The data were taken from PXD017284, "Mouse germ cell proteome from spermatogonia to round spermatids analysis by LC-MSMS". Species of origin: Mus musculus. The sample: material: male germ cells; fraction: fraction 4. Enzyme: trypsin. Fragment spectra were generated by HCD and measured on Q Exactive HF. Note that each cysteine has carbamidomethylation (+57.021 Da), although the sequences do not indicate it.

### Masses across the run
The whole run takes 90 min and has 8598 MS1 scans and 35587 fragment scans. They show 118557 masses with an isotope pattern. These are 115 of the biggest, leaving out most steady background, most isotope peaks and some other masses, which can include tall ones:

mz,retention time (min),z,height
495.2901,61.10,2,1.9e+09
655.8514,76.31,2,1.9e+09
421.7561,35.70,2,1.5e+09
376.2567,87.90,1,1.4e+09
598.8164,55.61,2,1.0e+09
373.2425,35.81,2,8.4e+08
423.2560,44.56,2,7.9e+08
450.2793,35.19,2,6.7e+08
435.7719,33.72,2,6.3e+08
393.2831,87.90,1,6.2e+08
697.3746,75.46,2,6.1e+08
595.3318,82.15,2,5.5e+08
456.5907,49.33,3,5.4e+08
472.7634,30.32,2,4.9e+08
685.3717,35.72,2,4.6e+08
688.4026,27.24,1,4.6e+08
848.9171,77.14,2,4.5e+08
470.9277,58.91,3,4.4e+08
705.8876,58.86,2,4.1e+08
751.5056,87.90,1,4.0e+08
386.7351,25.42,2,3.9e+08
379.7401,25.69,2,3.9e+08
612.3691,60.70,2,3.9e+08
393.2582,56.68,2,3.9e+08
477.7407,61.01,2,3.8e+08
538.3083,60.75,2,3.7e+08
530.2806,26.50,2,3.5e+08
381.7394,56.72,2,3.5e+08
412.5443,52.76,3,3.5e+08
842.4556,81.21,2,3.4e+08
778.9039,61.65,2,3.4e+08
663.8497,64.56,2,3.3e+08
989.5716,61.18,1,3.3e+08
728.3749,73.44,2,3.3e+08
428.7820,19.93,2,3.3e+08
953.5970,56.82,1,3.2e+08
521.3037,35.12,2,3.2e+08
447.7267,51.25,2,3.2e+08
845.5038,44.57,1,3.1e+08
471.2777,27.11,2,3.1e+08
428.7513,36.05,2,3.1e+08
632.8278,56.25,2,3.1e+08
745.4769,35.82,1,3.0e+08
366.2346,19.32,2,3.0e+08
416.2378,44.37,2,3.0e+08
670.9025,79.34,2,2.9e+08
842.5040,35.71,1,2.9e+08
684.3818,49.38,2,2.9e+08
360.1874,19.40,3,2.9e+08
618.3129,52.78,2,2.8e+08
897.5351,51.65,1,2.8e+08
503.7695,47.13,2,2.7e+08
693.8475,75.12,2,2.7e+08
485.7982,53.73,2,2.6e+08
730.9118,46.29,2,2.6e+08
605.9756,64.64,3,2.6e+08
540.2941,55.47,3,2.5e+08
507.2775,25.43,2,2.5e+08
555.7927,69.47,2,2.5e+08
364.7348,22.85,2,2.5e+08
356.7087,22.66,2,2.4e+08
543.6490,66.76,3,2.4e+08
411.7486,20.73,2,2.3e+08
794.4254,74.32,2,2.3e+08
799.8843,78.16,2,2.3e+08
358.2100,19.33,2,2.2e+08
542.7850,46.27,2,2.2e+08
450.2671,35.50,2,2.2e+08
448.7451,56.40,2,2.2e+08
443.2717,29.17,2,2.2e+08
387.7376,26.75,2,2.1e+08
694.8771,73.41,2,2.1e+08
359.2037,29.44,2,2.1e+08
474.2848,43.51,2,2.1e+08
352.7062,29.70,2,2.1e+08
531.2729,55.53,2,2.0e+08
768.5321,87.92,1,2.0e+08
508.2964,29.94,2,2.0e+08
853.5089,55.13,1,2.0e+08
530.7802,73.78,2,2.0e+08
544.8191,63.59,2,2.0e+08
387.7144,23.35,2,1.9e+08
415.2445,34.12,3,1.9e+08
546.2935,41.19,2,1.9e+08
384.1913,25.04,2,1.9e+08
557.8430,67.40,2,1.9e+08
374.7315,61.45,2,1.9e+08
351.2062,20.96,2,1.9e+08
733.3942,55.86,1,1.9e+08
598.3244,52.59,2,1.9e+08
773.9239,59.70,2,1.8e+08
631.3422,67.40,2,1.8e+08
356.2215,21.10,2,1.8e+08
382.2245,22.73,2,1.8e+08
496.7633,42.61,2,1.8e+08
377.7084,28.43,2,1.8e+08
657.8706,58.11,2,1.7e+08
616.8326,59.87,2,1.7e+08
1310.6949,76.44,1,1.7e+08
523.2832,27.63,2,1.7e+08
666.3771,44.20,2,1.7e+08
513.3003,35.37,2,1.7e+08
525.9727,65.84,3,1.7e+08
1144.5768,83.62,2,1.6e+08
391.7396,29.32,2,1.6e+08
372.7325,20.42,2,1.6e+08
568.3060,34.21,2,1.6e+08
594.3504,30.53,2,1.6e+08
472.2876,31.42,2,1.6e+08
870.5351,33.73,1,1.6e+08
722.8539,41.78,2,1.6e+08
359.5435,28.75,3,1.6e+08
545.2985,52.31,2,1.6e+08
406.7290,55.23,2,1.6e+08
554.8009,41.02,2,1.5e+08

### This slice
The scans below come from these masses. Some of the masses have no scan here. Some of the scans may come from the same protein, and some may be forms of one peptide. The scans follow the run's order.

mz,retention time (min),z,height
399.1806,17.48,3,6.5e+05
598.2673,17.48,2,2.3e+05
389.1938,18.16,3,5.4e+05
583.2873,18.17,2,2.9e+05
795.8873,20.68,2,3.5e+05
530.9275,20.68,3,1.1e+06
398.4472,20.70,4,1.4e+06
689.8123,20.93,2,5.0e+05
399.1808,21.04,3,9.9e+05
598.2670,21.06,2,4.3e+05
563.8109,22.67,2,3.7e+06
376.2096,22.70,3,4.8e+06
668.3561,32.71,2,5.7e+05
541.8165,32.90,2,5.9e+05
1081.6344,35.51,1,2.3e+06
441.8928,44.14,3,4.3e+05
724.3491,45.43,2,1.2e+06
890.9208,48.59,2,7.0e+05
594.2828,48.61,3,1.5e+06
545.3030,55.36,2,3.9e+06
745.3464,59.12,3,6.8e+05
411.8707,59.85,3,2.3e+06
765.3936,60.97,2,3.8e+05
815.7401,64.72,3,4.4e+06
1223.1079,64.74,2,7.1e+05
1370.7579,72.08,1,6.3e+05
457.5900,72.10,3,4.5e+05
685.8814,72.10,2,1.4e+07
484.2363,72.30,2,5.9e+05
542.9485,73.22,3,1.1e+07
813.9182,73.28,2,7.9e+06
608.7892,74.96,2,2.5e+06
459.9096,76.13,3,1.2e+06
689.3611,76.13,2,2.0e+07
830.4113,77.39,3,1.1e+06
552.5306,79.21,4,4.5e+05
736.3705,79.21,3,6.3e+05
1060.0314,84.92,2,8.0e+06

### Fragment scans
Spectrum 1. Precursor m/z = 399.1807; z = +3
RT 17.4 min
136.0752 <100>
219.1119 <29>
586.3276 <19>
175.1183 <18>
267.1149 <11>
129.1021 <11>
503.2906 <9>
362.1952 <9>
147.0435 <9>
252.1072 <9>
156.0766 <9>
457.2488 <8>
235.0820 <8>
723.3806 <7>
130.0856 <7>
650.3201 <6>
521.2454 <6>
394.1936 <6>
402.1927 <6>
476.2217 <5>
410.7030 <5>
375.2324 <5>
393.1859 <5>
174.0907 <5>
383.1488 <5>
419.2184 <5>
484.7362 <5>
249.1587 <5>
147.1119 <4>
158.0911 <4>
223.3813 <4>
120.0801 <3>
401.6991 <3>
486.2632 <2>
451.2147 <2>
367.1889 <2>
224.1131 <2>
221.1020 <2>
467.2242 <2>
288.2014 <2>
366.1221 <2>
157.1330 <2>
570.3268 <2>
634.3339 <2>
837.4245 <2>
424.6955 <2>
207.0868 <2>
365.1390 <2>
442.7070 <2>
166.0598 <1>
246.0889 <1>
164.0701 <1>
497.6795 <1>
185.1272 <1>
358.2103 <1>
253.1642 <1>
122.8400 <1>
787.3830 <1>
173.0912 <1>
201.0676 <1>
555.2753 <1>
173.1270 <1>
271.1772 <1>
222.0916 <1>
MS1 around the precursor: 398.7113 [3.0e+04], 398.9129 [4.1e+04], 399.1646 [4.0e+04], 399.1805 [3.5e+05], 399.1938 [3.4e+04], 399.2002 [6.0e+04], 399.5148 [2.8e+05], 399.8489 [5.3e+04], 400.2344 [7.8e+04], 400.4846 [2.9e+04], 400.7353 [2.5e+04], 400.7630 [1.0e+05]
Peaks accounted for:
136.0752 immonium Y
158.0911 y1-NH3
175.1183 y1
224.1131 internal-NH-CO
246.0889 internal-MN
252.1072 internal-NH
267.1149 a2
271.1772 y2-NH3
288.2014 y2
358.2103 y3-NH3
362.1952 y6-CH4SO(2+)
375.2324 y3
383.1488 internal-MNH
394.1936 y6(2+)
419.2184 y7-CH4SO(2+)
442.7070 y7-NH3(2+)
451.2147 y7(2+)
486.2632 y4-NH3
503.2906 y4
586.3276 y5-CH4SO
650.3201 y5
723.3806 y6-CH4SO
787.3830 y6
837.4245 y7-CH4SO
Best hit: YMNHM(ox)QSLR
Confidence: 0.99
From: E3 ubiquitin-protein ligase ARIH1 (Arih1, Q9Z1K5)

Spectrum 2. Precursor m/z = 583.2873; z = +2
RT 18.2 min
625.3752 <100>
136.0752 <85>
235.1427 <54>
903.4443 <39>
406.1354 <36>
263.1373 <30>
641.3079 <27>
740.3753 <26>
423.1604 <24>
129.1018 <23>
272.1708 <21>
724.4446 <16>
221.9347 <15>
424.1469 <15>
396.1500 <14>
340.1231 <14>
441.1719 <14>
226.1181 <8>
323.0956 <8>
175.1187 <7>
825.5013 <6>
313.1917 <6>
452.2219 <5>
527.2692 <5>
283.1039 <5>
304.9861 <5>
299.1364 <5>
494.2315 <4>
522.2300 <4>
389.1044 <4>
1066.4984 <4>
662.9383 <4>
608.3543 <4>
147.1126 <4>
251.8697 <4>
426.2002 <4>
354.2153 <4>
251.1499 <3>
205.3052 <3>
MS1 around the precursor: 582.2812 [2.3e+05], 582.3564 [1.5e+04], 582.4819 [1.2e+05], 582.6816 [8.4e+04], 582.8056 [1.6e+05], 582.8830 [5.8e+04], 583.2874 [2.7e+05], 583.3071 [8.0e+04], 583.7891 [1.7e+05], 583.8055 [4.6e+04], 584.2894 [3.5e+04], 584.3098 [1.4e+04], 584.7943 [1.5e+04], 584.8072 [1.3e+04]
Peaks accounted for:
136.0752 immonium Y
175.1187 y1
235.1427 a2
263.1373 b2
426.2002 b3
452.2219 y7(2+)
527.2692 y4
641.3079 y5
740.3753 y6
903.4443 y7
1066.4984 y8
Best hit: VYYVNHNTR
Confidence: 0.99
From: NEDD4-like E3 ubiquitin-protein ligase WWP2 (Wwp2, Q9DBH0)

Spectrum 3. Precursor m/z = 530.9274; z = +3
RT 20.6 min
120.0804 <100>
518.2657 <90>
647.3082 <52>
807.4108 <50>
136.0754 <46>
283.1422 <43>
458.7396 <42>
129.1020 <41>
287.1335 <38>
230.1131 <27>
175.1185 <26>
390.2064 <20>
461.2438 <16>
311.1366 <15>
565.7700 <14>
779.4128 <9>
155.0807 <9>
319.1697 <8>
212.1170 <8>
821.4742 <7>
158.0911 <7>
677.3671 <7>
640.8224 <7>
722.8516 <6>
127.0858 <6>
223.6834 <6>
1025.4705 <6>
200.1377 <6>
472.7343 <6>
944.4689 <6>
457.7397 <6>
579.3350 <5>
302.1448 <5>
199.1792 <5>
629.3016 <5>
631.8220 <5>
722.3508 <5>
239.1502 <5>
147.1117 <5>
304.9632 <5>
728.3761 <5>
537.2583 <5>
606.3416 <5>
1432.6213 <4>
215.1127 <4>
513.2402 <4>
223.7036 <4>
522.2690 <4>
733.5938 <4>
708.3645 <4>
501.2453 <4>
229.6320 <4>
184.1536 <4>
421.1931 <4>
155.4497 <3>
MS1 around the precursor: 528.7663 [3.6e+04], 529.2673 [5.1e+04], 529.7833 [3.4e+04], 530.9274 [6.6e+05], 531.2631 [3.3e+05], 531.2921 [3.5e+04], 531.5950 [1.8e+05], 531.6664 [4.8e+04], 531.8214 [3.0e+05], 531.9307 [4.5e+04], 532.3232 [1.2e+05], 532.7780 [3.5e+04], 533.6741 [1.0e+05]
Peaks accounted for:
120.0804 immonium F
136.0754 immonium Y
158.0911 y1-NH3
175.1185 y1
215.1127 y2-NH3
230.1131 internal-AAS
283.1422 a2
287.1335 internal-GAAS
302.1448 y3-NH3
311.1366 b2
319.1697 y3
390.2064 y4
421.1931 y9(2+)
461.2438 y5
472.7343 b8(2+)
501.2453 y6-NH3
513.2402 y11(2+)
518.2657 y6
537.2583 b9(2+)
565.7700 b10(2+)
629.3016 y7-H2O
631.8220 y13-H2O(2+)
640.8224 y13(2+)
647.3082 y7
722.3508 y14(2+)
722.8516 y14(2+) M+1
779.4128 a7
807.4108 b7
944.4689 b8
1025.4705 y11
Best hit: FYVRPSGHEGAASGR
Confidence: 0.99
From: Phosphoribosylformylglycinamidine synthase (Pfas, Q5SUR0)

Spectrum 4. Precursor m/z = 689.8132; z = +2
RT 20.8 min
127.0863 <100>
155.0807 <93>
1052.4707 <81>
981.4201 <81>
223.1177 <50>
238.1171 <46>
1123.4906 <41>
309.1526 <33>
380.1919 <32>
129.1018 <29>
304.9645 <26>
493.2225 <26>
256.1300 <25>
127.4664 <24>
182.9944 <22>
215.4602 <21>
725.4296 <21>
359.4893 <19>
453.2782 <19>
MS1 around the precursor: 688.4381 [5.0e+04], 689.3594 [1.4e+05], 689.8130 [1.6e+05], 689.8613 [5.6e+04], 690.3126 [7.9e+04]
Peaks accounted for: none
Best hit: not identified

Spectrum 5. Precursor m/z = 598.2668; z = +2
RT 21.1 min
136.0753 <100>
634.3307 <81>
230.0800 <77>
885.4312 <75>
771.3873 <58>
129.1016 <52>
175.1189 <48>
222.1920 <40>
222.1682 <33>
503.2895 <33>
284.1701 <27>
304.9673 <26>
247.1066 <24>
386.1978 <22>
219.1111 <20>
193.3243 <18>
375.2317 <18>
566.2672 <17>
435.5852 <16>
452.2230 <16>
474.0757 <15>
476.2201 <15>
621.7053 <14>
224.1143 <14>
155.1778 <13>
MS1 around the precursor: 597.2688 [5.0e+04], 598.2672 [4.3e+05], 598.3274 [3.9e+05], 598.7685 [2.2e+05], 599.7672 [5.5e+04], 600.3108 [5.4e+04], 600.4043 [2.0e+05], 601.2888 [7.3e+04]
The same neutral mass as scan 1, in a different charge state, but 4 min later. A modification may sit on another residue here, which would move the fragments between the two sites. Shared peaks include that scan's y1, y3 and y4.
Peaks accounted for:
136.0753 immonium Y
175.1189 y1
247.1066 b2-CH4SO
375.2317 y3
386.1978 y6(2+)
503.2895 y4
566.2672 p-CH4SO(2+)
634.3307 y5
771.3873 y6
885.4312 y7
Best hit: YM(ox)NHMQSLR
Confidence: 0.99
From: E3 ubiquitin-protein ligase ARIH1 (Arih1, Q9Z1K5)

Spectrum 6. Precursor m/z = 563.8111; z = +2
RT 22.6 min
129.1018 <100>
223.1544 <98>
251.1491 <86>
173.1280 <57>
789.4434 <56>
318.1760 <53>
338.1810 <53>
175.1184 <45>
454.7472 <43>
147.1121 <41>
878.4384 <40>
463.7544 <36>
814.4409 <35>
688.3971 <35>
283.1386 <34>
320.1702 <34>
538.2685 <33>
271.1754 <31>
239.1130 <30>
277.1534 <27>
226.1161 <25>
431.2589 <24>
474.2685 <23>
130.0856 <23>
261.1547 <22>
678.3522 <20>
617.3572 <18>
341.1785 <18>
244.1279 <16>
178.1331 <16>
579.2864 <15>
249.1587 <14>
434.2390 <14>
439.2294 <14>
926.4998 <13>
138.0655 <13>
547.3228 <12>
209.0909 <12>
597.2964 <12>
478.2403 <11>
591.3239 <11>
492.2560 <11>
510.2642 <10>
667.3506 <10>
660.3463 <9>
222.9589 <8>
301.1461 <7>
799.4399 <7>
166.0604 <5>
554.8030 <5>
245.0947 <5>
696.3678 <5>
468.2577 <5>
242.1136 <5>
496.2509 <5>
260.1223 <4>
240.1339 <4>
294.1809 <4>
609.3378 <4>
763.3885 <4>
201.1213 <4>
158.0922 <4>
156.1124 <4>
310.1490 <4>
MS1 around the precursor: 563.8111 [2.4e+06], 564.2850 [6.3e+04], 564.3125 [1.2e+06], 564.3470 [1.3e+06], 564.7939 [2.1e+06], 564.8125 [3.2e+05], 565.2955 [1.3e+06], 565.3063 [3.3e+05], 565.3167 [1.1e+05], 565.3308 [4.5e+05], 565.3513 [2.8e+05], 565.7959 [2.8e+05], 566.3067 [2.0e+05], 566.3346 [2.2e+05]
Peaks accounted for:
129.1018 y1-H2O
130.0856 y1-NH3
147.1121 y1
173.1280 a2
201.1213 b2
223.1544 internal-LH-CO
239.1130 internal-HT
242.1136 internal-TAS-H2O
244.1279 y2-NH3
251.1491 internal-LH
260.1223 internal-TAS
261.1547 y2
301.1461 y3-NH3
310.1490 internal-HTA
318.1760 y3
320.1702 b3-H2O
338.1810 b3
431.2589 y4
439.2294 b4
454.7472 y9-H2O(2+)
463.7544 y9(2+)
492.2560 b5-H2O
510.2642 b5
554.8030 p-H2O(2+)
579.2864 b6-H2O
597.2964 b6
617.3572 y6
678.3522 b7-H2O
688.3971 y7
696.3678 b7
789.4434 y8
926.4998 y9
Best hit: SLHTASVIGNK
Confidence: 0.99
From: Host cell factor 2 (Hcfc2, Q9D968)

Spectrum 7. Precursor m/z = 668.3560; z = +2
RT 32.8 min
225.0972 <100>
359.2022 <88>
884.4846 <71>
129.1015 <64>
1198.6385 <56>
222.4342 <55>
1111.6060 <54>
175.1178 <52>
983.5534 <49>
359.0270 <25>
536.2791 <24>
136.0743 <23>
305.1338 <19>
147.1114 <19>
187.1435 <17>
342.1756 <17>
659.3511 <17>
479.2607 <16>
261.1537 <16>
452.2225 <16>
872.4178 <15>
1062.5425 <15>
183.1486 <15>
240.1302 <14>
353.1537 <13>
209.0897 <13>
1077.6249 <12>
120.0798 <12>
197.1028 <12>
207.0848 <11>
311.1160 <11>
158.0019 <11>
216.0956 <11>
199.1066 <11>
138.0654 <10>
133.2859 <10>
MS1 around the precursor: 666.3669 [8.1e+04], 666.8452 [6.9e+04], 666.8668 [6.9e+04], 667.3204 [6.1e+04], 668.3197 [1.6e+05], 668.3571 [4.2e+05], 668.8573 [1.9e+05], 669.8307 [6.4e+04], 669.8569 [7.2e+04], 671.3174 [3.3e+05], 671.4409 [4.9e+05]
Peaks accounted for:
175.1178 y1
197.1028 a2
207.0848 b2-H2O
216.0956 internal-SQ
225.0972 b2
342.1756 y3-NH3
353.1537 b3
359.2022 y3
452.2225 b4
659.3511 p-H2O(2+)
884.4846 y9
983.5534 y10
1111.6060 y11
1198.6385 y12
Best hit: HSQVGQGIGIPSR
Confidence: 0.99
From: CCR4-NOT transcription complex subunit 2 (Cnot2, Q8C5L3)

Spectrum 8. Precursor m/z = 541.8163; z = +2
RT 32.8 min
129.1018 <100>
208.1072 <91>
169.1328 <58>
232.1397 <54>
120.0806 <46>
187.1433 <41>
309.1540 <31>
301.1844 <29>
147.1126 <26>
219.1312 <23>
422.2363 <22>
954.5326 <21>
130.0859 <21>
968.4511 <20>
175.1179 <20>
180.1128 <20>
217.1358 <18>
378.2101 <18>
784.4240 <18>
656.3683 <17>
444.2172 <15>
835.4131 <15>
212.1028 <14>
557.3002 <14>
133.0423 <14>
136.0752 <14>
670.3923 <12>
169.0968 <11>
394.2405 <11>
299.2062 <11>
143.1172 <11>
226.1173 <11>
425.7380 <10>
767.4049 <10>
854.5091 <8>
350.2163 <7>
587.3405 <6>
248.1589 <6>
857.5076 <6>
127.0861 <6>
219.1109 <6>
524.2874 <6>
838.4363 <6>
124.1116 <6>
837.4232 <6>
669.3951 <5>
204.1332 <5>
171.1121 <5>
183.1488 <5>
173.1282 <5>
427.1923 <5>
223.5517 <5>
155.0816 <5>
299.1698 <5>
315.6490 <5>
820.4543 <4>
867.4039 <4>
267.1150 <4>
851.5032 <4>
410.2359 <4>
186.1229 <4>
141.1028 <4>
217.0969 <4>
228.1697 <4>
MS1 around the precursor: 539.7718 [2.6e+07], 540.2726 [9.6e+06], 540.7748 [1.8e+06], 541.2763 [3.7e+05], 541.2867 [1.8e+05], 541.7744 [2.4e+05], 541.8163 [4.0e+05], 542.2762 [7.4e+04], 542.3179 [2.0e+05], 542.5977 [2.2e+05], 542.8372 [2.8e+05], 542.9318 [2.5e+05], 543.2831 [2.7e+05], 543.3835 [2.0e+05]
Peaks accounted for:
169.0968 b2-NH3
175.1179 y1
186.1229 b2
232.1397 y2
299.1698 internal-GIQ
299.2062 b3
410.2359 b4-NH3
427.1923 y4-NH3
444.2172 y4
557.3002 y5
656.3683 y6
767.4049 y7-NH3
784.4240 y7
954.5326 y9
Best hit: KGIQVLPDGR
Confidence: 0.99
From: CCR4-NOT transcription complex subunit 2 (Cnot2, Q8C5L3)

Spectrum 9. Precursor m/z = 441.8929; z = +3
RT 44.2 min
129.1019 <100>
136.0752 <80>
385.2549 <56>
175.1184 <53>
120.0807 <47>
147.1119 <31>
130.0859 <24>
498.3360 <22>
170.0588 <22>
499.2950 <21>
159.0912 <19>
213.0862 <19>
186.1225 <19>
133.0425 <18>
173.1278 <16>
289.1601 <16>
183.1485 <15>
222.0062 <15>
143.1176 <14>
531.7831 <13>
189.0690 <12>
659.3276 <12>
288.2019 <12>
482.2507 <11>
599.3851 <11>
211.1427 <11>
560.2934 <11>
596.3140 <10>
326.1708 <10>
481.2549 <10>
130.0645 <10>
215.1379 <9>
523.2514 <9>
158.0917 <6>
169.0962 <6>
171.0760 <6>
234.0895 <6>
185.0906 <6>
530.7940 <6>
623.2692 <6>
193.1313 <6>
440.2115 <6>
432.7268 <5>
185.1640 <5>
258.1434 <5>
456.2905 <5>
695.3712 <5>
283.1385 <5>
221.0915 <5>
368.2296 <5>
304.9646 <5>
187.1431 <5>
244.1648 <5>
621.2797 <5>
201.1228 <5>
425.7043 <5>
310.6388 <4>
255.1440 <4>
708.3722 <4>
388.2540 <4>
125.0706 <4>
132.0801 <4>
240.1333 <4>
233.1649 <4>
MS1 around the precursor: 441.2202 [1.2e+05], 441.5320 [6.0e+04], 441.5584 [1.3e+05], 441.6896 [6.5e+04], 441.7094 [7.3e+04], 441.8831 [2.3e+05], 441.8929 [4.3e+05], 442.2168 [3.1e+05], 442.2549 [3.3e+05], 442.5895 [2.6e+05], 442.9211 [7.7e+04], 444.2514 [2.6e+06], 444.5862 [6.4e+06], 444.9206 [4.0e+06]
Peaks accounted for: none
Best hit: no reliable match

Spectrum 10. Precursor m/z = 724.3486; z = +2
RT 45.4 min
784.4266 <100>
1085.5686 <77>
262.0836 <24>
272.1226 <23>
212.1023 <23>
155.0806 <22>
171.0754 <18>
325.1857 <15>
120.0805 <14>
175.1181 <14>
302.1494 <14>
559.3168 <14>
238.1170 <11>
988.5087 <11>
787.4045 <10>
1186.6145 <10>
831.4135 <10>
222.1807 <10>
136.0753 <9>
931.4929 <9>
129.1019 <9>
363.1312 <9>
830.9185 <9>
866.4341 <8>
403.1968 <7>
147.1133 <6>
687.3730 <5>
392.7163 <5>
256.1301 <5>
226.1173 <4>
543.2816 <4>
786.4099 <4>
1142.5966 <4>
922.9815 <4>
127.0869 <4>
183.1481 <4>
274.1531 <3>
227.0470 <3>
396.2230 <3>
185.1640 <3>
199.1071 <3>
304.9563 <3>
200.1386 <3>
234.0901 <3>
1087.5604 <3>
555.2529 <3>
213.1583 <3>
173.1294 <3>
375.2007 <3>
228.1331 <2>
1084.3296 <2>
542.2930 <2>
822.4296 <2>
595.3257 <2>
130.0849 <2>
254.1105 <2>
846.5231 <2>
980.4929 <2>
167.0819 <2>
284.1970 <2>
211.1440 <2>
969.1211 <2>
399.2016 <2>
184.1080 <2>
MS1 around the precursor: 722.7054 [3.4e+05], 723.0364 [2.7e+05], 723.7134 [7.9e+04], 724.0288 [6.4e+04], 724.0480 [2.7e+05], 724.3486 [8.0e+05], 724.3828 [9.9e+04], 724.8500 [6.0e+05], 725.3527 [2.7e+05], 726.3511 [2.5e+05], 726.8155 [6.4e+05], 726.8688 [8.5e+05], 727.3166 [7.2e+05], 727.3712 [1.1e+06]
Peaks accounted for:
120.0805 immonium F
127.0869 internal-PG-CO
155.0806 internal-PG
175.1181 y1
199.1071 internal-TP
226.1173 internal-PGA
234.0901 a2
262.0836 b2
302.1494 internal-PGF
363.1312 b3
392.7163 y8(2+)
399.2016 internal-PGFP
403.1968 internal-TPGF
542.2930 y5-NH3
543.2816 y11(2+)
559.3168 y5
687.3730 y7
784.4266 y8
931.4929 y9
988.5087 y10
1085.5686 y11
1186.6145 y12
Best hit: TCTPGFPGAPSTVR
Confidence: 0.99
From: Host cell factor 2 (Hcfc2, Q9D968)

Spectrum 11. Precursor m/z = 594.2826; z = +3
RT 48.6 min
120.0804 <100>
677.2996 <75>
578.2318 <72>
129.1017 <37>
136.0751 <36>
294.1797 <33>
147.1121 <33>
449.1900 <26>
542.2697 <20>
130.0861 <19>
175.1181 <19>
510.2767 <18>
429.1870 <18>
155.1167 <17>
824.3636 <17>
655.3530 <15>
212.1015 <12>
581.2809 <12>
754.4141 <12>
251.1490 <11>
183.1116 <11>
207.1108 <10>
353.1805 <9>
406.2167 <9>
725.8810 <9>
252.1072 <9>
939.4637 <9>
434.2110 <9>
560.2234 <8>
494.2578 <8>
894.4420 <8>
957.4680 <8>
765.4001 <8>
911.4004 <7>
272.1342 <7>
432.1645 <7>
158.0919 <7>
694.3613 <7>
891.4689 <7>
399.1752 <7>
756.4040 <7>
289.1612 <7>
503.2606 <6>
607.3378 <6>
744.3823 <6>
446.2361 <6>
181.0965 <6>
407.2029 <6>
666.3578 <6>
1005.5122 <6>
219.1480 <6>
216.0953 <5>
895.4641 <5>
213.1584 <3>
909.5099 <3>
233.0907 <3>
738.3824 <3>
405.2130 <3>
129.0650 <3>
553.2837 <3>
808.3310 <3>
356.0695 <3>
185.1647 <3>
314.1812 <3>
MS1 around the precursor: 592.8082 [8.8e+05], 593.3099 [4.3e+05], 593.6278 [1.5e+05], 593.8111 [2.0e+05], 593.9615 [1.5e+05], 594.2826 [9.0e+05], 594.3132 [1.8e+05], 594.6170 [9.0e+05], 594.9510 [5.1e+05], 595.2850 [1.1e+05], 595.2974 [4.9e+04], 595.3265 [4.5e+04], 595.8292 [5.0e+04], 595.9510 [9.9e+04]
Peaks accounted for:
120.0804 immonium F
136.0751 immonium Y
158.0919 y1-NH3
175.1181 y1
216.0953 internal-TN
251.1490 internal-HL
272.1342 y2-NH3
289.1612 y2
429.1870 b3
432.1645 y3-NH3
449.1900 y3
542.2697 b4
560.2234 y4-H2O
578.2318 y4
655.3530 b5
677.2996 y5
738.3824 b6-H2O
756.4040 b6
824.3636 y6
911.4004 y7
939.4637 b8-H2O
957.4680 b8
Best hit: YQHLITNSFVECNR
Confidence: 0.99
From: E3 ubiquitin-protein ligase ARIH1 (Arih1, Q9Z1K5)

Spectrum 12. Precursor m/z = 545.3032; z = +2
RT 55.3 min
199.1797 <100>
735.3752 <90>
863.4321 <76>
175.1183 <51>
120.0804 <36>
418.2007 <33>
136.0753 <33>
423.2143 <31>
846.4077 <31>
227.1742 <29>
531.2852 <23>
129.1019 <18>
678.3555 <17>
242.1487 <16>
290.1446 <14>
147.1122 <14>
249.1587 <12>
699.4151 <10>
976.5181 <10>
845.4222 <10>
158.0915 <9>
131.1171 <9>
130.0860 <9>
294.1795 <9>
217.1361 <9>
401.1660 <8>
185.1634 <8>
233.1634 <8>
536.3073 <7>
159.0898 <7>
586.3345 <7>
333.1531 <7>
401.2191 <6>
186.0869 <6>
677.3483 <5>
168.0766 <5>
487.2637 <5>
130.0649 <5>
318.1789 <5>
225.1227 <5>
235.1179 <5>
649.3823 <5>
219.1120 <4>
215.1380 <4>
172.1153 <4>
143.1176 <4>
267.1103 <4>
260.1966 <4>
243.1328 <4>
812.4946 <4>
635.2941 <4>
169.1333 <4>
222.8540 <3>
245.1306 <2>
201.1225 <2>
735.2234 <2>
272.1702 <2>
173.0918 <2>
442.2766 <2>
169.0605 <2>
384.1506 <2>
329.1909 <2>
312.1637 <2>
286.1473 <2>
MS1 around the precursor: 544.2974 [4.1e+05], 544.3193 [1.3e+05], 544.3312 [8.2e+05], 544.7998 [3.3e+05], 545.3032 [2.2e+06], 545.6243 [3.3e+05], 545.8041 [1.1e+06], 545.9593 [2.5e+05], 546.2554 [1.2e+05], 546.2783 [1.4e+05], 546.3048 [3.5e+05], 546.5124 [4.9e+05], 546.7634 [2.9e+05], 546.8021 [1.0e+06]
Peaks accounted for:
120.0804 immonium F
158.0915 y1-NH3
175.1183 y1
186.0869 internal-QG
199.1797 a2
227.1742 b2
242.1487 internal-LQ
290.1446 y2
318.1789 internal-GFI
333.1531 internal-QGF
418.2007 y3
423.2143 y7-H2O(2+)
531.2852 y4
678.3555 y5
735.3752 y6
845.4222 y7-H2O
846.4077 y7-NH3
863.4321 y7
976.5181 y8
Best hit: LLQGFIQDR
Confidence: 0.99
From: Apoptosis regulator BAX (Bax, Q07813)

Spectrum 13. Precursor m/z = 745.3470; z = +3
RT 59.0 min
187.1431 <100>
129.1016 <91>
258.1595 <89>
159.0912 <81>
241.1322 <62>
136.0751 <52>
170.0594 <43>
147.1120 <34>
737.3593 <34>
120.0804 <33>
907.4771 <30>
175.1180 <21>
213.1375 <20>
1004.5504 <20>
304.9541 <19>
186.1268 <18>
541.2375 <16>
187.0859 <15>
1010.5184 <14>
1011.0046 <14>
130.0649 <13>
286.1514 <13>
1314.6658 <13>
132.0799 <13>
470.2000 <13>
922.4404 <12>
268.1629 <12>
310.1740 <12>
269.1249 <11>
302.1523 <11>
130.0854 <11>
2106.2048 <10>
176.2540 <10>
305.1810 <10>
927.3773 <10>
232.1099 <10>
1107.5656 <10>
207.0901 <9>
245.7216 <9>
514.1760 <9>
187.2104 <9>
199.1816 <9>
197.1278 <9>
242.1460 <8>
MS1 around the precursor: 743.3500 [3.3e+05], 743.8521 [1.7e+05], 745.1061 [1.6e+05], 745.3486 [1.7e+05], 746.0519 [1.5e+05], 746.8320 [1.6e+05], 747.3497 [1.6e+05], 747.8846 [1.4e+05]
Peaks accounted for:
129.1016 y1-H2O
130.0854 y1-NH3
136.0751 immonium Y
147.1120 y1
159.0912 immonium W
258.1595 a2
268.1629 internal-PVA
286.1514 b2
310.1740 y2
470.2000 y3
541.2375 y4
737.3593 y6
922.4404 y8
1314.6658 y12
Best hit: WVCVDCVHGVVGQPVACYK selected as M+1
Confidence: 0.90
From: DNA repair protein complementing XP-C cells homolog (Xpc, P51612)

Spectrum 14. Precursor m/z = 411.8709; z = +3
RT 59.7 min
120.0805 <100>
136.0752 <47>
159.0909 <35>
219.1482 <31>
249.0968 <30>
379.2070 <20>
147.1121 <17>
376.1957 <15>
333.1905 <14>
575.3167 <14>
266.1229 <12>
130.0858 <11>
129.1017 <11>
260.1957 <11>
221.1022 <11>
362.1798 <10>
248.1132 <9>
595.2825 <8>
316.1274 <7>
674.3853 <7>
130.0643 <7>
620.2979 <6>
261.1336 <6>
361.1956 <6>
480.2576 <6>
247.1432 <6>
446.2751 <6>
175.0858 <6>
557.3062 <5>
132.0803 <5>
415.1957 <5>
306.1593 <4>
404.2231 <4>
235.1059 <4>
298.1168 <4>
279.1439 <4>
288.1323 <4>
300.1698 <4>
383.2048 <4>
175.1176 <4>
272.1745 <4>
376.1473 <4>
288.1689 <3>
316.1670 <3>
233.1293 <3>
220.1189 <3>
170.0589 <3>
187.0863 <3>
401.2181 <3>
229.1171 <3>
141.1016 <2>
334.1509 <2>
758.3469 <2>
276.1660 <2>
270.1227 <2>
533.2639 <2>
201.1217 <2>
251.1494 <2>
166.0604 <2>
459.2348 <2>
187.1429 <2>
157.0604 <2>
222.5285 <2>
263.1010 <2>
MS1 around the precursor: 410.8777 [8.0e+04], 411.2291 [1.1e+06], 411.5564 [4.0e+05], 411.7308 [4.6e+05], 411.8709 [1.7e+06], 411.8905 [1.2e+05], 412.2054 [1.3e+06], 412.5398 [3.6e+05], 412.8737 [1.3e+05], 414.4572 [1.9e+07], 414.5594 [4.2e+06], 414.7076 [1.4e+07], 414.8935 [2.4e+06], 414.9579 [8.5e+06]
Peaks accounted for:
120.0805 immonium F
129.1017 y1-H2O
130.0858 y1-NH3
136.0752 immonium Y
147.1121 y1
159.0909 immonium W
235.1059 internal-DF-CO
248.1132 b2-H2O
249.0968 b2-NH3
251.1494 internal-HI
263.1010 internal-DF
266.1229 b2
306.1593 internal-FW-CO
316.1670 y2-NH3
333.1905 y2
334.1509 internal-FW
361.1956 b3-H2O
362.1798 b3-NH3
376.1473 internal-PYD
379.2070 b3
459.2348 b4-NH3
480.2576 y3
595.2825 y4
758.3469 y5
Best hit: QHIPYDFWK
Confidence: 0.99
From: Ectonucleoside triphosphate diphosphohydrolase 6 (Entpd6, Q3U0P5)
Likely also present: LWTLVSEQTR [z=3] - y1 175.1176, y2 276.1660, b2 300.1698, b3 401.2181, y3 404.2231, y4 533.2639, y5 620.2979

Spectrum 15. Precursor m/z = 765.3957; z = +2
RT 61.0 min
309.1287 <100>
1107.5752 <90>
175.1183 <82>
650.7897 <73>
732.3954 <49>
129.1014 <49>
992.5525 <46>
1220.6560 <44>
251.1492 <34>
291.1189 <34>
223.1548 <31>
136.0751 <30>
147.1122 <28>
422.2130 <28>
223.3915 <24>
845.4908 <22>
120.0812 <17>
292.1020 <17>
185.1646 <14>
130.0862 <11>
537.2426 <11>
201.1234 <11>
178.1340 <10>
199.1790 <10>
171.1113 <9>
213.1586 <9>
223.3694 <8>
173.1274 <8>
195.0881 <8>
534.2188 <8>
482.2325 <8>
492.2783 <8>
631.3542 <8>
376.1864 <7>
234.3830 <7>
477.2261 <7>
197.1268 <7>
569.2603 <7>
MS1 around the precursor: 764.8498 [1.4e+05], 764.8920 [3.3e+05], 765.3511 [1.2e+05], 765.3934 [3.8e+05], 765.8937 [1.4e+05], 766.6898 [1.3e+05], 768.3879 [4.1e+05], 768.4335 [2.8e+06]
Peaks accounted for:
120.0812 immonium F
175.1183 y1
195.0881 internal-GH
223.1548 internal-HI-CO
251.1492 internal-HI
291.1189 b3-H2O
292.1020 b3-NH3
309.1287 b3
376.1864 internal-IDF
422.2130 b4
537.2426 b5
631.3542 y6
732.3954 y7
845.4908 y8
992.5525 y9
1107.5752 y10
1220.6560 y11
Best hit: NGHIDFITAASNLR selected as M+1
Confidence: 0.99
From: Ubiquitin-like modifier-activating enzyme 6 (Uba6, Q8C7R4)

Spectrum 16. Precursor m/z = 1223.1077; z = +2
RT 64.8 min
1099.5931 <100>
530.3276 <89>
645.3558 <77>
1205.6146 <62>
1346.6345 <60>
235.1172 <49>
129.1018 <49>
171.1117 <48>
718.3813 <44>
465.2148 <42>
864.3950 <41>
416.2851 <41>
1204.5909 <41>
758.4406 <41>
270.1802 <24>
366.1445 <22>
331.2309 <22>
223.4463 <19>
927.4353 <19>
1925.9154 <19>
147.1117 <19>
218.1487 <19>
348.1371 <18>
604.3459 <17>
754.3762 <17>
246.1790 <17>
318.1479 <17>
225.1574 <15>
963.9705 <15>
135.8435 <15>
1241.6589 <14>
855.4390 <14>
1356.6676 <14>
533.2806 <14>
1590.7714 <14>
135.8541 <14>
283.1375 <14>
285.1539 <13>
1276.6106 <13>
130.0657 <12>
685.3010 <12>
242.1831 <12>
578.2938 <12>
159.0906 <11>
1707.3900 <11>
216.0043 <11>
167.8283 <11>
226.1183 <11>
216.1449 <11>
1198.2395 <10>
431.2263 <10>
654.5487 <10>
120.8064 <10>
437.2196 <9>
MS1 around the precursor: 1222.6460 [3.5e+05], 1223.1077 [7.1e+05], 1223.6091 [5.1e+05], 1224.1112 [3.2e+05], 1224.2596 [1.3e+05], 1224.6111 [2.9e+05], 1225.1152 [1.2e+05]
Peaks accounted for:
129.1018 y1-H2O
147.1117 y1
159.0906 immonium W
171.1117 b2
218.1487 y2
242.1831 a3
270.1802 b3
283.1375 internal-PQG
285.1539 internal-QGV
331.2309 y3
604.3459 y5
718.3813 y6
754.3762 b7
855.4390 b8
1099.5931 y10
1241.6589 y12
1346.6345 b13
1356.6676 y13
1590.7714 y15
1925.9154 y18
Best hit: VAVYSPHTAYDAAPQGVNSWLAK
Confidence: 0.99
From: NIF3-like protein 1 (Nif3l1, Q9EQ80)

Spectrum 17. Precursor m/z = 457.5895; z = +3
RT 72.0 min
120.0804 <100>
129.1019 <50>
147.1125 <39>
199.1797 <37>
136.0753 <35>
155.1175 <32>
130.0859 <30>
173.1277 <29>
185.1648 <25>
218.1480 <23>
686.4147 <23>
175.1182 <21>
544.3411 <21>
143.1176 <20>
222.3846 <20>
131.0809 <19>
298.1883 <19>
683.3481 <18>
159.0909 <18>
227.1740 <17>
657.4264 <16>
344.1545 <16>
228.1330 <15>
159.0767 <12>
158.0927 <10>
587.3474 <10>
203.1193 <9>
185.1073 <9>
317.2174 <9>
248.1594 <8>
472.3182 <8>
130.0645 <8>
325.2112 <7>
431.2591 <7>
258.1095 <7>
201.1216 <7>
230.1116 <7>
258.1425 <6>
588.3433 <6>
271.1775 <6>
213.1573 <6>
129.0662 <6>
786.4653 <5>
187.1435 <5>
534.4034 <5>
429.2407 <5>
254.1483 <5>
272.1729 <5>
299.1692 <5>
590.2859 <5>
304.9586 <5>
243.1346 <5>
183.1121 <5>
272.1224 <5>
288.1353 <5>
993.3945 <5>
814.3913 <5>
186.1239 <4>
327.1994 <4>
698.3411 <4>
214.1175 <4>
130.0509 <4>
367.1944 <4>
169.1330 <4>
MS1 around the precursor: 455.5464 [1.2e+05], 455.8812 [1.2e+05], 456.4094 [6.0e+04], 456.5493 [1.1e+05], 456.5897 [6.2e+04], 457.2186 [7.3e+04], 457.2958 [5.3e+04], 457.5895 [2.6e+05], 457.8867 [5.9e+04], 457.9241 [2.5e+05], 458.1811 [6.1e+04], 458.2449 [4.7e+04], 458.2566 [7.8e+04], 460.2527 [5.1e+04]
Peaks accounted for:
129.1019 y1-H2O
130.0859 y1-NH3
131.0809 a2
147.1125 y1
159.0767 b2
201.1216 y2-NH3
218.1480 y2
299.1692 internal-QGI
317.2174 y3
327.1994 internal-LNV
344.1545 b4
431.2591 y4
544.3411 y5
657.4264 y6
786.4653 y7
Best hit: SAQGIQELLNVAK
Confidence: 0.99
From: Ectonucleoside triphosphate diphosphohydrolase 6 (Entpd6, Q3U0P5)

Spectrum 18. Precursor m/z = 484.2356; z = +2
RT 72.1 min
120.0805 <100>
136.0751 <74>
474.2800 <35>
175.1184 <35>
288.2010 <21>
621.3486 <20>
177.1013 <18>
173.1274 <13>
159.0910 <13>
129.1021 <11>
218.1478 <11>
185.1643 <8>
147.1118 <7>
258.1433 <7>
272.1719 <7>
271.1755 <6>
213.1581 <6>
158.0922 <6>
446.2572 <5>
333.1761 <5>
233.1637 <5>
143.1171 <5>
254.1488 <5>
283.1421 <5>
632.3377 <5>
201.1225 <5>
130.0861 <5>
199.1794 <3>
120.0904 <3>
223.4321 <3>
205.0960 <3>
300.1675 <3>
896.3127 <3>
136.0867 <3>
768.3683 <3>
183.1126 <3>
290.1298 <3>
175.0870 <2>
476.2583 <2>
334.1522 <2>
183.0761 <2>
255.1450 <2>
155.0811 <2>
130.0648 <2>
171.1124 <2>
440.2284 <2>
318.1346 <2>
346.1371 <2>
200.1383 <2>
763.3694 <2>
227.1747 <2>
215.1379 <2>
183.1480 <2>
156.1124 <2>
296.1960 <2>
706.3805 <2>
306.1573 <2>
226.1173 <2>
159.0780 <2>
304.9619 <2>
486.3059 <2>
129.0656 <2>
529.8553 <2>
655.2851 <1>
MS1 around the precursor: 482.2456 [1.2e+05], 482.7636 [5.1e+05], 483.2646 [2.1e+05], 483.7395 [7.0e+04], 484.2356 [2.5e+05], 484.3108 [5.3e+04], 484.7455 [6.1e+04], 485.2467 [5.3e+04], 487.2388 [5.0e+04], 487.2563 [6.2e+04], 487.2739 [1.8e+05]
Peaks accounted for:
120.0805 immonium F
129.1021 y1-H2O
130.0861 y1-NH3
147.1118 y1
159.0910 immonium W
177.1013 a2
200.1383 y2-H2O
201.1225 y2-NH3
205.0960 b2
218.1478 y2
333.1761 y3
446.2572 y4
632.3377 y5
763.3694 y6
Best hit: GFMWLDAK
Confidence: 0.99
From: Sodium/hydrogen exchanger 8 (Slc9a8, Q8R4D1)

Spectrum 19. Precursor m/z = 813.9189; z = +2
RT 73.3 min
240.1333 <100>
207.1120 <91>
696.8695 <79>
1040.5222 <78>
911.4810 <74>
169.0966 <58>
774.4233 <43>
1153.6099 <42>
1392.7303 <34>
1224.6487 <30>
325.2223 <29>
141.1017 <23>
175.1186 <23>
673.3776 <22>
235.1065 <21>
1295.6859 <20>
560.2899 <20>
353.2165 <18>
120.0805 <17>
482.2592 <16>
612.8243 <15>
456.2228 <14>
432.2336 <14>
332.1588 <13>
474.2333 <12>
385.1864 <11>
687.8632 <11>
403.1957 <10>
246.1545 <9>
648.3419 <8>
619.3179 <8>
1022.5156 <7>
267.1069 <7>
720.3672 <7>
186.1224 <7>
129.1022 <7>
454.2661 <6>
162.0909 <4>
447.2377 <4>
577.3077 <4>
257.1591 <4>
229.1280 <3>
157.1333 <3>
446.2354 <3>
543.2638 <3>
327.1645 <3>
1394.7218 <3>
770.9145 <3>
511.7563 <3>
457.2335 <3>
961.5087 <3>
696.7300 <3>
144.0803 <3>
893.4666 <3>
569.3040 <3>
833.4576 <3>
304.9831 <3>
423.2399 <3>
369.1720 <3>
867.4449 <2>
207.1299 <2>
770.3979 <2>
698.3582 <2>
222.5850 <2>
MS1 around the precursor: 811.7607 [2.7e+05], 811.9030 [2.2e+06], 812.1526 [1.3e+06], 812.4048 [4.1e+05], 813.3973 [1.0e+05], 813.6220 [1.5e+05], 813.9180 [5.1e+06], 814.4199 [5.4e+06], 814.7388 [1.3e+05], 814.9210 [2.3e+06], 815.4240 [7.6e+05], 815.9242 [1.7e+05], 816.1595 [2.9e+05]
Peaks accounted for:
120.0805 immonium F
141.1017 internal-PA-CO
169.0966 internal-PA
175.1186 y1
207.1120 a2
229.1280 y2-NH3
235.1065 b2
240.1333 internal-PAA
246.1545 y2
267.1069 internal-EH
332.1588 b3
353.2165 internal-PAAI
385.1864 b4-H2O
403.1957 b4
432.2336 y3
446.2354 a5
447.2377 y7-H2O(2+)
456.2228 b5-H2O
474.2333 b5
482.2592 internal-PAAIE
511.7563 y8-H2O(2+)
543.2638 y4-NH3
560.2899 y4
569.3040 b6-H2O
577.3077 y9(2+)
612.8243 y10(2+)
619.3179 internal-PAAIEH
648.3419 y11(2+)
673.3776 y5
687.8632 y12-H2O(2+)
696.8695 y12(2+)
770.3979 y13(2+)
774.4233 y6
893.4666 y7-H2O
911.4810 y7
1022.5156 y8-H2O
1040.5222 y8
1153.6099 y9
1224.6487 y10
1295.6859 y11
1392.7303 y12
Best hit: SFPAAIEHTIQWAR
Confidence: 0.99
From: Ubiquitin-like modifier-activating enzyme 6 (Uba6, Q8C7R4)

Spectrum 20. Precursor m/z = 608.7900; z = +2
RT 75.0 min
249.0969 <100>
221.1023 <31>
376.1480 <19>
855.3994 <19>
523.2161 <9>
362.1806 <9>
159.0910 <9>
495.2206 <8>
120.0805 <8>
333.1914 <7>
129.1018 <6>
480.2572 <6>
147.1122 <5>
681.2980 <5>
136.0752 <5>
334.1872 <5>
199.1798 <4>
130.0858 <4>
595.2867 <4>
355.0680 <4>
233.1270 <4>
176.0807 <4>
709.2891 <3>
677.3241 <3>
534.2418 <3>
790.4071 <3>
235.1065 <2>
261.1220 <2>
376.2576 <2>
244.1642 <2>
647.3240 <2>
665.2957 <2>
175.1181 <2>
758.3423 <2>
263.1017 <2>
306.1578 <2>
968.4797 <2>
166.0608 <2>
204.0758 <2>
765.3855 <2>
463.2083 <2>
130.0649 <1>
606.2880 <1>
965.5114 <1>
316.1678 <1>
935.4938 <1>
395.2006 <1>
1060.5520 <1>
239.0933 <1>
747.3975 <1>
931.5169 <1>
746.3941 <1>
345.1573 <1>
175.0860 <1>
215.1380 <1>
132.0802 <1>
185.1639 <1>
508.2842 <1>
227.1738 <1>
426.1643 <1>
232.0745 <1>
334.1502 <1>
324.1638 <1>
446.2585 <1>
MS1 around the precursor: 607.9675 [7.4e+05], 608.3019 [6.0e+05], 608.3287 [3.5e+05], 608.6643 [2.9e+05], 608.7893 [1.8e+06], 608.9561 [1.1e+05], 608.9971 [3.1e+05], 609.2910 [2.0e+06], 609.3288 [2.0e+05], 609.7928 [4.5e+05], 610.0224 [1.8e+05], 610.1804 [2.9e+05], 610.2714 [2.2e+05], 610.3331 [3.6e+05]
Relative to scan 14, this peptide measures about 17.03 Da lighter. The peaks in common include scan 14's y1, y2, y3, y4 and y5. Shifted by that mass: scan 14's b2 to 249.0969, b3 to 362.1806.
Peaks accounted for:
120.0805 immonium F
129.1018 y1-H2O
130.0858 y1-NH3
136.0752 immonium Y
147.1122 y1
159.0910 immonium W
221.1023 a2
232.0745 b2-NH3
233.1270 internal-PY-CO
235.1065 internal-DF-CO
249.0969 b2
261.1220 internal-PY
263.1017 internal-DF
316.1678 y2-NH3
333.1914 y2
334.1872 a3
345.1573 b3-NH3
362.1806 b3
376.1480 internal-PYD
426.1643 internal-YDF
480.2572 y3
523.2161 internal-PYDF
595.2867 y4
758.3423 y5
855.3994 y6
968.4797 y7
Best hit: (pyro)-QHIPYDFWK
Confidence: 0.99
From: Ectonucleoside triphosphate diphosphohydrolase 6 (Entpd6, Q3U0P5)
Likely also present: LIEALSHEAIVLAACGR [z=3] - y1 175.1181, b2 227.1738, y4 463.2083, y5 534.2418, y6 647.3240, y7 746.3941

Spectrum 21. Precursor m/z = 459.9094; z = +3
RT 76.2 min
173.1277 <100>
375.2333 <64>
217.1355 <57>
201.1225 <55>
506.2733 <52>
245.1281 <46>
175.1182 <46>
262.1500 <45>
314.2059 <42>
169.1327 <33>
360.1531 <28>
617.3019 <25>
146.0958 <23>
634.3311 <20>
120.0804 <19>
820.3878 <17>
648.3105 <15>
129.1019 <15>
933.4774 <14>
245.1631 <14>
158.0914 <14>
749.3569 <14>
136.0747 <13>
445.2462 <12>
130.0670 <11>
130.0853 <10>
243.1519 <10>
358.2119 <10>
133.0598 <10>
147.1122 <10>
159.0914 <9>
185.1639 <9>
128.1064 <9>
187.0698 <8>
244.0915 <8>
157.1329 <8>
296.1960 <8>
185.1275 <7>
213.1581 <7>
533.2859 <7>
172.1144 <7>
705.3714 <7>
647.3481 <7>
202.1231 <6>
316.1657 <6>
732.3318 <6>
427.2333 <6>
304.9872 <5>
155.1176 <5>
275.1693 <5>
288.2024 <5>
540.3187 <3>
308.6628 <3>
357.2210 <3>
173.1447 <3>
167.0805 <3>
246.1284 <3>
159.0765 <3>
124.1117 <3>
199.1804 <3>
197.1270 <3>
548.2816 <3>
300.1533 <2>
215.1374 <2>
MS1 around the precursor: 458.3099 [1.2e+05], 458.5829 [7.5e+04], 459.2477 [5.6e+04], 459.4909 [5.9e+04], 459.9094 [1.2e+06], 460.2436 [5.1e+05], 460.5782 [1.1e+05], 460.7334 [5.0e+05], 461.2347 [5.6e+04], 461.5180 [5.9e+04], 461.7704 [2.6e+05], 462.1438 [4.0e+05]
Peaks accounted for:
157.1329 internal-LA-CO
158.0914 y1-NH3
159.0765 internal-AD-CO
173.1277 a2
175.1182 y1
185.1275 internal-LA
185.1639 internal-VL-CO
187.0698 internal-AD
201.1225 b2
213.1581 internal-VL
244.0915 internal-DQ
262.1500 y2
296.1960 b3-H2O
300.1533 internal-LAD
308.6628 y5-H2O(2+)
314.2059 b3
316.1657 internal-MLA
357.2210 y3-H2O
358.2119 internal-LML
375.2333 y3
427.2333 b4-H2O
445.2462 b4
506.2733 y4
540.3187 b5-H2O
617.3019 y5-NH3
634.3311 y5
732.3318 y6-NH3
749.3569 y6
820.3878 y7
933.4774 y8
Best hit: TVLMLADQMISR
Confidence: 0.99
From: Casein kinase I isoform alpha (Csnk1a1, Q8BK63)

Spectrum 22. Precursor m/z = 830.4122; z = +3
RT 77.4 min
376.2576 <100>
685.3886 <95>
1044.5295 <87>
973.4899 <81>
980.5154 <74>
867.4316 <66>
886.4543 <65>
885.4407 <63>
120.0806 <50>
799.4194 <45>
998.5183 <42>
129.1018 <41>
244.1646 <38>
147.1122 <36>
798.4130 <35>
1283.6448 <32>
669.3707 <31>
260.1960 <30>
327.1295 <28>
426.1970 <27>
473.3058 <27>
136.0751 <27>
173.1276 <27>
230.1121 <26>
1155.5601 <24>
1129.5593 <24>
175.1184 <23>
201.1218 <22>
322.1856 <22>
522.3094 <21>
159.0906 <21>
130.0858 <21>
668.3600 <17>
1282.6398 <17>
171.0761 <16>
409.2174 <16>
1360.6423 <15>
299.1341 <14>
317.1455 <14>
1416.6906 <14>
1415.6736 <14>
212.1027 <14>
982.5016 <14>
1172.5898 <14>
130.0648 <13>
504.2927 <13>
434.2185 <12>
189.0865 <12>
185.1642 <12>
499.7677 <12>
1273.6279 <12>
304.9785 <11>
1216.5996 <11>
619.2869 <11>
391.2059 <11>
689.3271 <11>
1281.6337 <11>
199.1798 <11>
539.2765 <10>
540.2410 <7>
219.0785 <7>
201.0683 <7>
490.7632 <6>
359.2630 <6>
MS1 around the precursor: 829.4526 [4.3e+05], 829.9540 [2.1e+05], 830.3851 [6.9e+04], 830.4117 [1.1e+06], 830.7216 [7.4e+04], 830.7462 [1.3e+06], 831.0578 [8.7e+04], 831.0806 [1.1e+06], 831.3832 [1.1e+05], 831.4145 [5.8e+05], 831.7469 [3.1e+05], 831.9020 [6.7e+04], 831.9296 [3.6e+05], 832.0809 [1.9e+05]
Peaks accounted for:
120.0806 immonium F
129.1018 y1-H2O
130.0858 y1-NH3
147.1122 y1
171.0761 internal-ST-H2O
173.1276 internal-SL-CO
189.0865 internal-ST
201.0683 internal-MS-H2O
201.1218 internal-SL
212.1027 internal-NP
219.0785 internal-MS
230.1121 internal-TQ
260.1960 y2
299.1341 internal-SNP
317.1455 internal-STQ
322.1856 b3
327.1295 internal-NPN(deam)
359.2630 y3
391.2059 b4-H2O
409.2174 b4
426.1970 internal-PN(deam)NV
434.2185 b8-H2O(2+)
473.3058 y4
490.7632 b9-H2O(2+)
499.7677 b9(2+)
504.2927 b5-H2O
522.3094 b5
539.2765 internal-PN(deam)NVL
668.3600 y6-NH3
669.3707 b6
685.3886 y6
798.4130 b7
799.4194 y7
867.4316 b8-H2O
885.4407 b8
886.4543 y8
973.4899 y9
980.5154 b9-H2O
998.5183 b9
1044.5295 y10
1129.5593 b10
1155.5601 y11-NH3
1172.5898 y11
1216.5996 b11
1273.6279 y12
Best hit: LAHSLFESIMSTQASSNPN(deam)NVLK
Confidence: 0.80
Alternatives: LAHSLFESIMSTQASSNPNN(deam)VLK, 0.15
Too few site-determining ions to place the modification firmly.
From: Phosphoribosylformylglycinamidine synthase (Pfas, Q5SUR0)

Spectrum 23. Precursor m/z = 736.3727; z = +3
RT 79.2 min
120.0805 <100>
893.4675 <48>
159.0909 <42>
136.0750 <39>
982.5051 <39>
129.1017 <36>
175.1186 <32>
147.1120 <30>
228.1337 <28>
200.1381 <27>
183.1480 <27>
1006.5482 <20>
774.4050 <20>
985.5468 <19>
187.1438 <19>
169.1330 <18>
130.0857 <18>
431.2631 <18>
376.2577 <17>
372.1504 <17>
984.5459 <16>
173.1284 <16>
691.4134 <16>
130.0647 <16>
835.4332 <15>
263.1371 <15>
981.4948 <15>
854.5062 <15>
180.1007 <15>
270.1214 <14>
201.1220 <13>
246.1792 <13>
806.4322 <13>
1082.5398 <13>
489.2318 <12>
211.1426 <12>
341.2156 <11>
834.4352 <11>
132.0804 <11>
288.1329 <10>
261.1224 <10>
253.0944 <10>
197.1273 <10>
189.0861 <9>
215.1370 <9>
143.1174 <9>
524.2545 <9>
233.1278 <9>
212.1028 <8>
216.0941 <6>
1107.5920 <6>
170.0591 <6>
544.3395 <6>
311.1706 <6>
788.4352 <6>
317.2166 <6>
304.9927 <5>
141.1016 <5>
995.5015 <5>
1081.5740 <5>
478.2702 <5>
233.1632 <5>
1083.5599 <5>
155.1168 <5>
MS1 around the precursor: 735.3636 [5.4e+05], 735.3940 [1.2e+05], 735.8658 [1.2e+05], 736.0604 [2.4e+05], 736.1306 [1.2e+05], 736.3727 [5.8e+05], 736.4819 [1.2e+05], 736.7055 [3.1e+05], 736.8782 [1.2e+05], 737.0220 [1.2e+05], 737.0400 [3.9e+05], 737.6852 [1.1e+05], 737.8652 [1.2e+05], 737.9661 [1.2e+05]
Peaks accounted for:
120.0805 immonium F
129.1017 y1-H2O
130.0857 y1-NH3
147.1120 y1
159.0909 immonium W
246.1792 y2
270.1214 b2-H2O
288.1329 b2
317.2166 y3
431.2631 y4
524.2545 b4
544.3395 y5
691.4134 y6
788.4352 y7-H2O
806.4322 y7
893.4675 y8
1006.5482 y9
1107.5920 y10
Best hit: WTVHGKEDFTLSDFINAVK
Confidence: 0.99
From: Ubiquitin-like modifier-activating enzyme 6 (Uba6, Q8C7R4)

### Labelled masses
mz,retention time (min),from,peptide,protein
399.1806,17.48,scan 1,YMNHM(ox)QSLR,Arih1
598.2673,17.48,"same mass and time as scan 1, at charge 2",YMNHM(ox)QSLR,Arih1
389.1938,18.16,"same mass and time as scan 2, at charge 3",VYYVNHNTR,Wwp2
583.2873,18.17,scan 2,VYYVNHNTR,Wwp2
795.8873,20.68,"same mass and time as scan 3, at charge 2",FYVRPSGHEGAASGR,Pfas
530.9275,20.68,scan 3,FYVRPSGHEGAASGR,Pfas
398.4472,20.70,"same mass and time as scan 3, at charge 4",FYVRPSGHEGAASGR,Pfas
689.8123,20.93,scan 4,not assigned,-
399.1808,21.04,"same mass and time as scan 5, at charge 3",YM(ox)NHMQSLR,Arih1
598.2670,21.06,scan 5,YM(ox)NHMQSLR,Arih1
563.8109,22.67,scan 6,SLHTASVIGNK,Hcfc2
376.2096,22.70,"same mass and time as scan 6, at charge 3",SLHTASVIGNK,Hcfc2
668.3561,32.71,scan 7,HSQVGQGIGIPSR,Cnot2
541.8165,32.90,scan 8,KGIQVLPDGR,Cnot2
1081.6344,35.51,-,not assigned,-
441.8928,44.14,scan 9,not assigned,-
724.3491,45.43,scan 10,TCTPGFPGAPSTVR,Hcfc2
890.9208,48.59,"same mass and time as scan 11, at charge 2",YQHLITNSFVECNR,Arih1
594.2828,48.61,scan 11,YQHLITNSFVECNR,Arih1
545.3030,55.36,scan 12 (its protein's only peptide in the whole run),LLQGFIQDR,Bax (rests on one peptide)
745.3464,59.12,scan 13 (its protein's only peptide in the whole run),WVCVDCVHGVVGQPVACYK selected as M+1,Xpc (rests on one peptide)
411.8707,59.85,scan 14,QHIPYDFWK,Entpd6
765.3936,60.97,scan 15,NGHIDFITAASNLR selected as M+1,Uba6
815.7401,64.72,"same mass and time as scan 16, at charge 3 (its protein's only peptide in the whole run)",VAVYSPHTAYDAAPQGVNSWLAK,Nif3l1 (rests on one peptide)
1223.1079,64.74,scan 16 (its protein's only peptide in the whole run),VAVYSPHTAYDAAPQGVNSWLAK,Nif3l1 (rests on one peptide)
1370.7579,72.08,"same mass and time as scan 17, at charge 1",SAQGIQELLNVAK,Entpd6
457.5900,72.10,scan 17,SAQGIQELLNVAK,Entpd6
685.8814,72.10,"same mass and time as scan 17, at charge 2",SAQGIQELLNVAK,Entpd6
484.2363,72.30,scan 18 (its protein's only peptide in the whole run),GFMWLDAK,Slc9a8 (rests on one peptide)
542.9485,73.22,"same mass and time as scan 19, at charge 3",SFPAAIEHTIQWAR,Uba6
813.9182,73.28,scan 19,SFPAAIEHTIQWAR,Uba6
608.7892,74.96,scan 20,(pyro)-QHIPYDFWK,Entpd6
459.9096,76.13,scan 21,TVLMLADQMISR,Csnk1a1
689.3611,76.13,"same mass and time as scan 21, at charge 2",TVLMLADQMISR,Csnk1a1
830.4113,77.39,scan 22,LAHSLFESIMSTQASSNPN(deam)NVLK (site uncertain),Pfas
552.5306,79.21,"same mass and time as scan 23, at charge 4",WTVHGKEDFTLSDFINAVK,Uba6
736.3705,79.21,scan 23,WTVHGKEDFTLSDFINAVK,Uba6
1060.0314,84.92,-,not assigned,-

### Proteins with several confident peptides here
- Scans 1, 5 and 11: 2 peptides of E3 ubiquitin-protein ligase ARIH1 (Arih1, Q9Z1K5). These scans cover residues 256-269 and 419-427 of its 555 residues.
- Scans 3 and 22: 2 peptides of Phosphoribosylformylglycinamidine synthase (Pfas, Q5SUR0). These scans cover residues 7-21 and 246-268 of its 1337 residues.
- Scans 6 and 10: 2 peptides of Host cell factor 2 (Hcfc2, Q9D968). These scans cover residues 246-256 and 601-614 of its 722 residues.
- Scans 7 and 8: 2 peptides of CCR4-NOT transcription complex subunit 2 (Cnot2, Q8C5L3). These scans cover residues 142-154 and 333-342 of its 540 residues.
- Scans 14, 17 and 20: 2 peptides of Ectonucleoside triphosphate diphosphohydrolase 6 (Entpd6, Q3U0P5). These scans cover residues 124-145 of its 455 residues.
- Scans 15, 19 and 23: 3 peptides of Ubiquitin-like modifier-activating enzyme 6 (Uba6, Q8C7R4). These scans cover residues 629-642, 856-869 and 958-976 of its 1053 residues.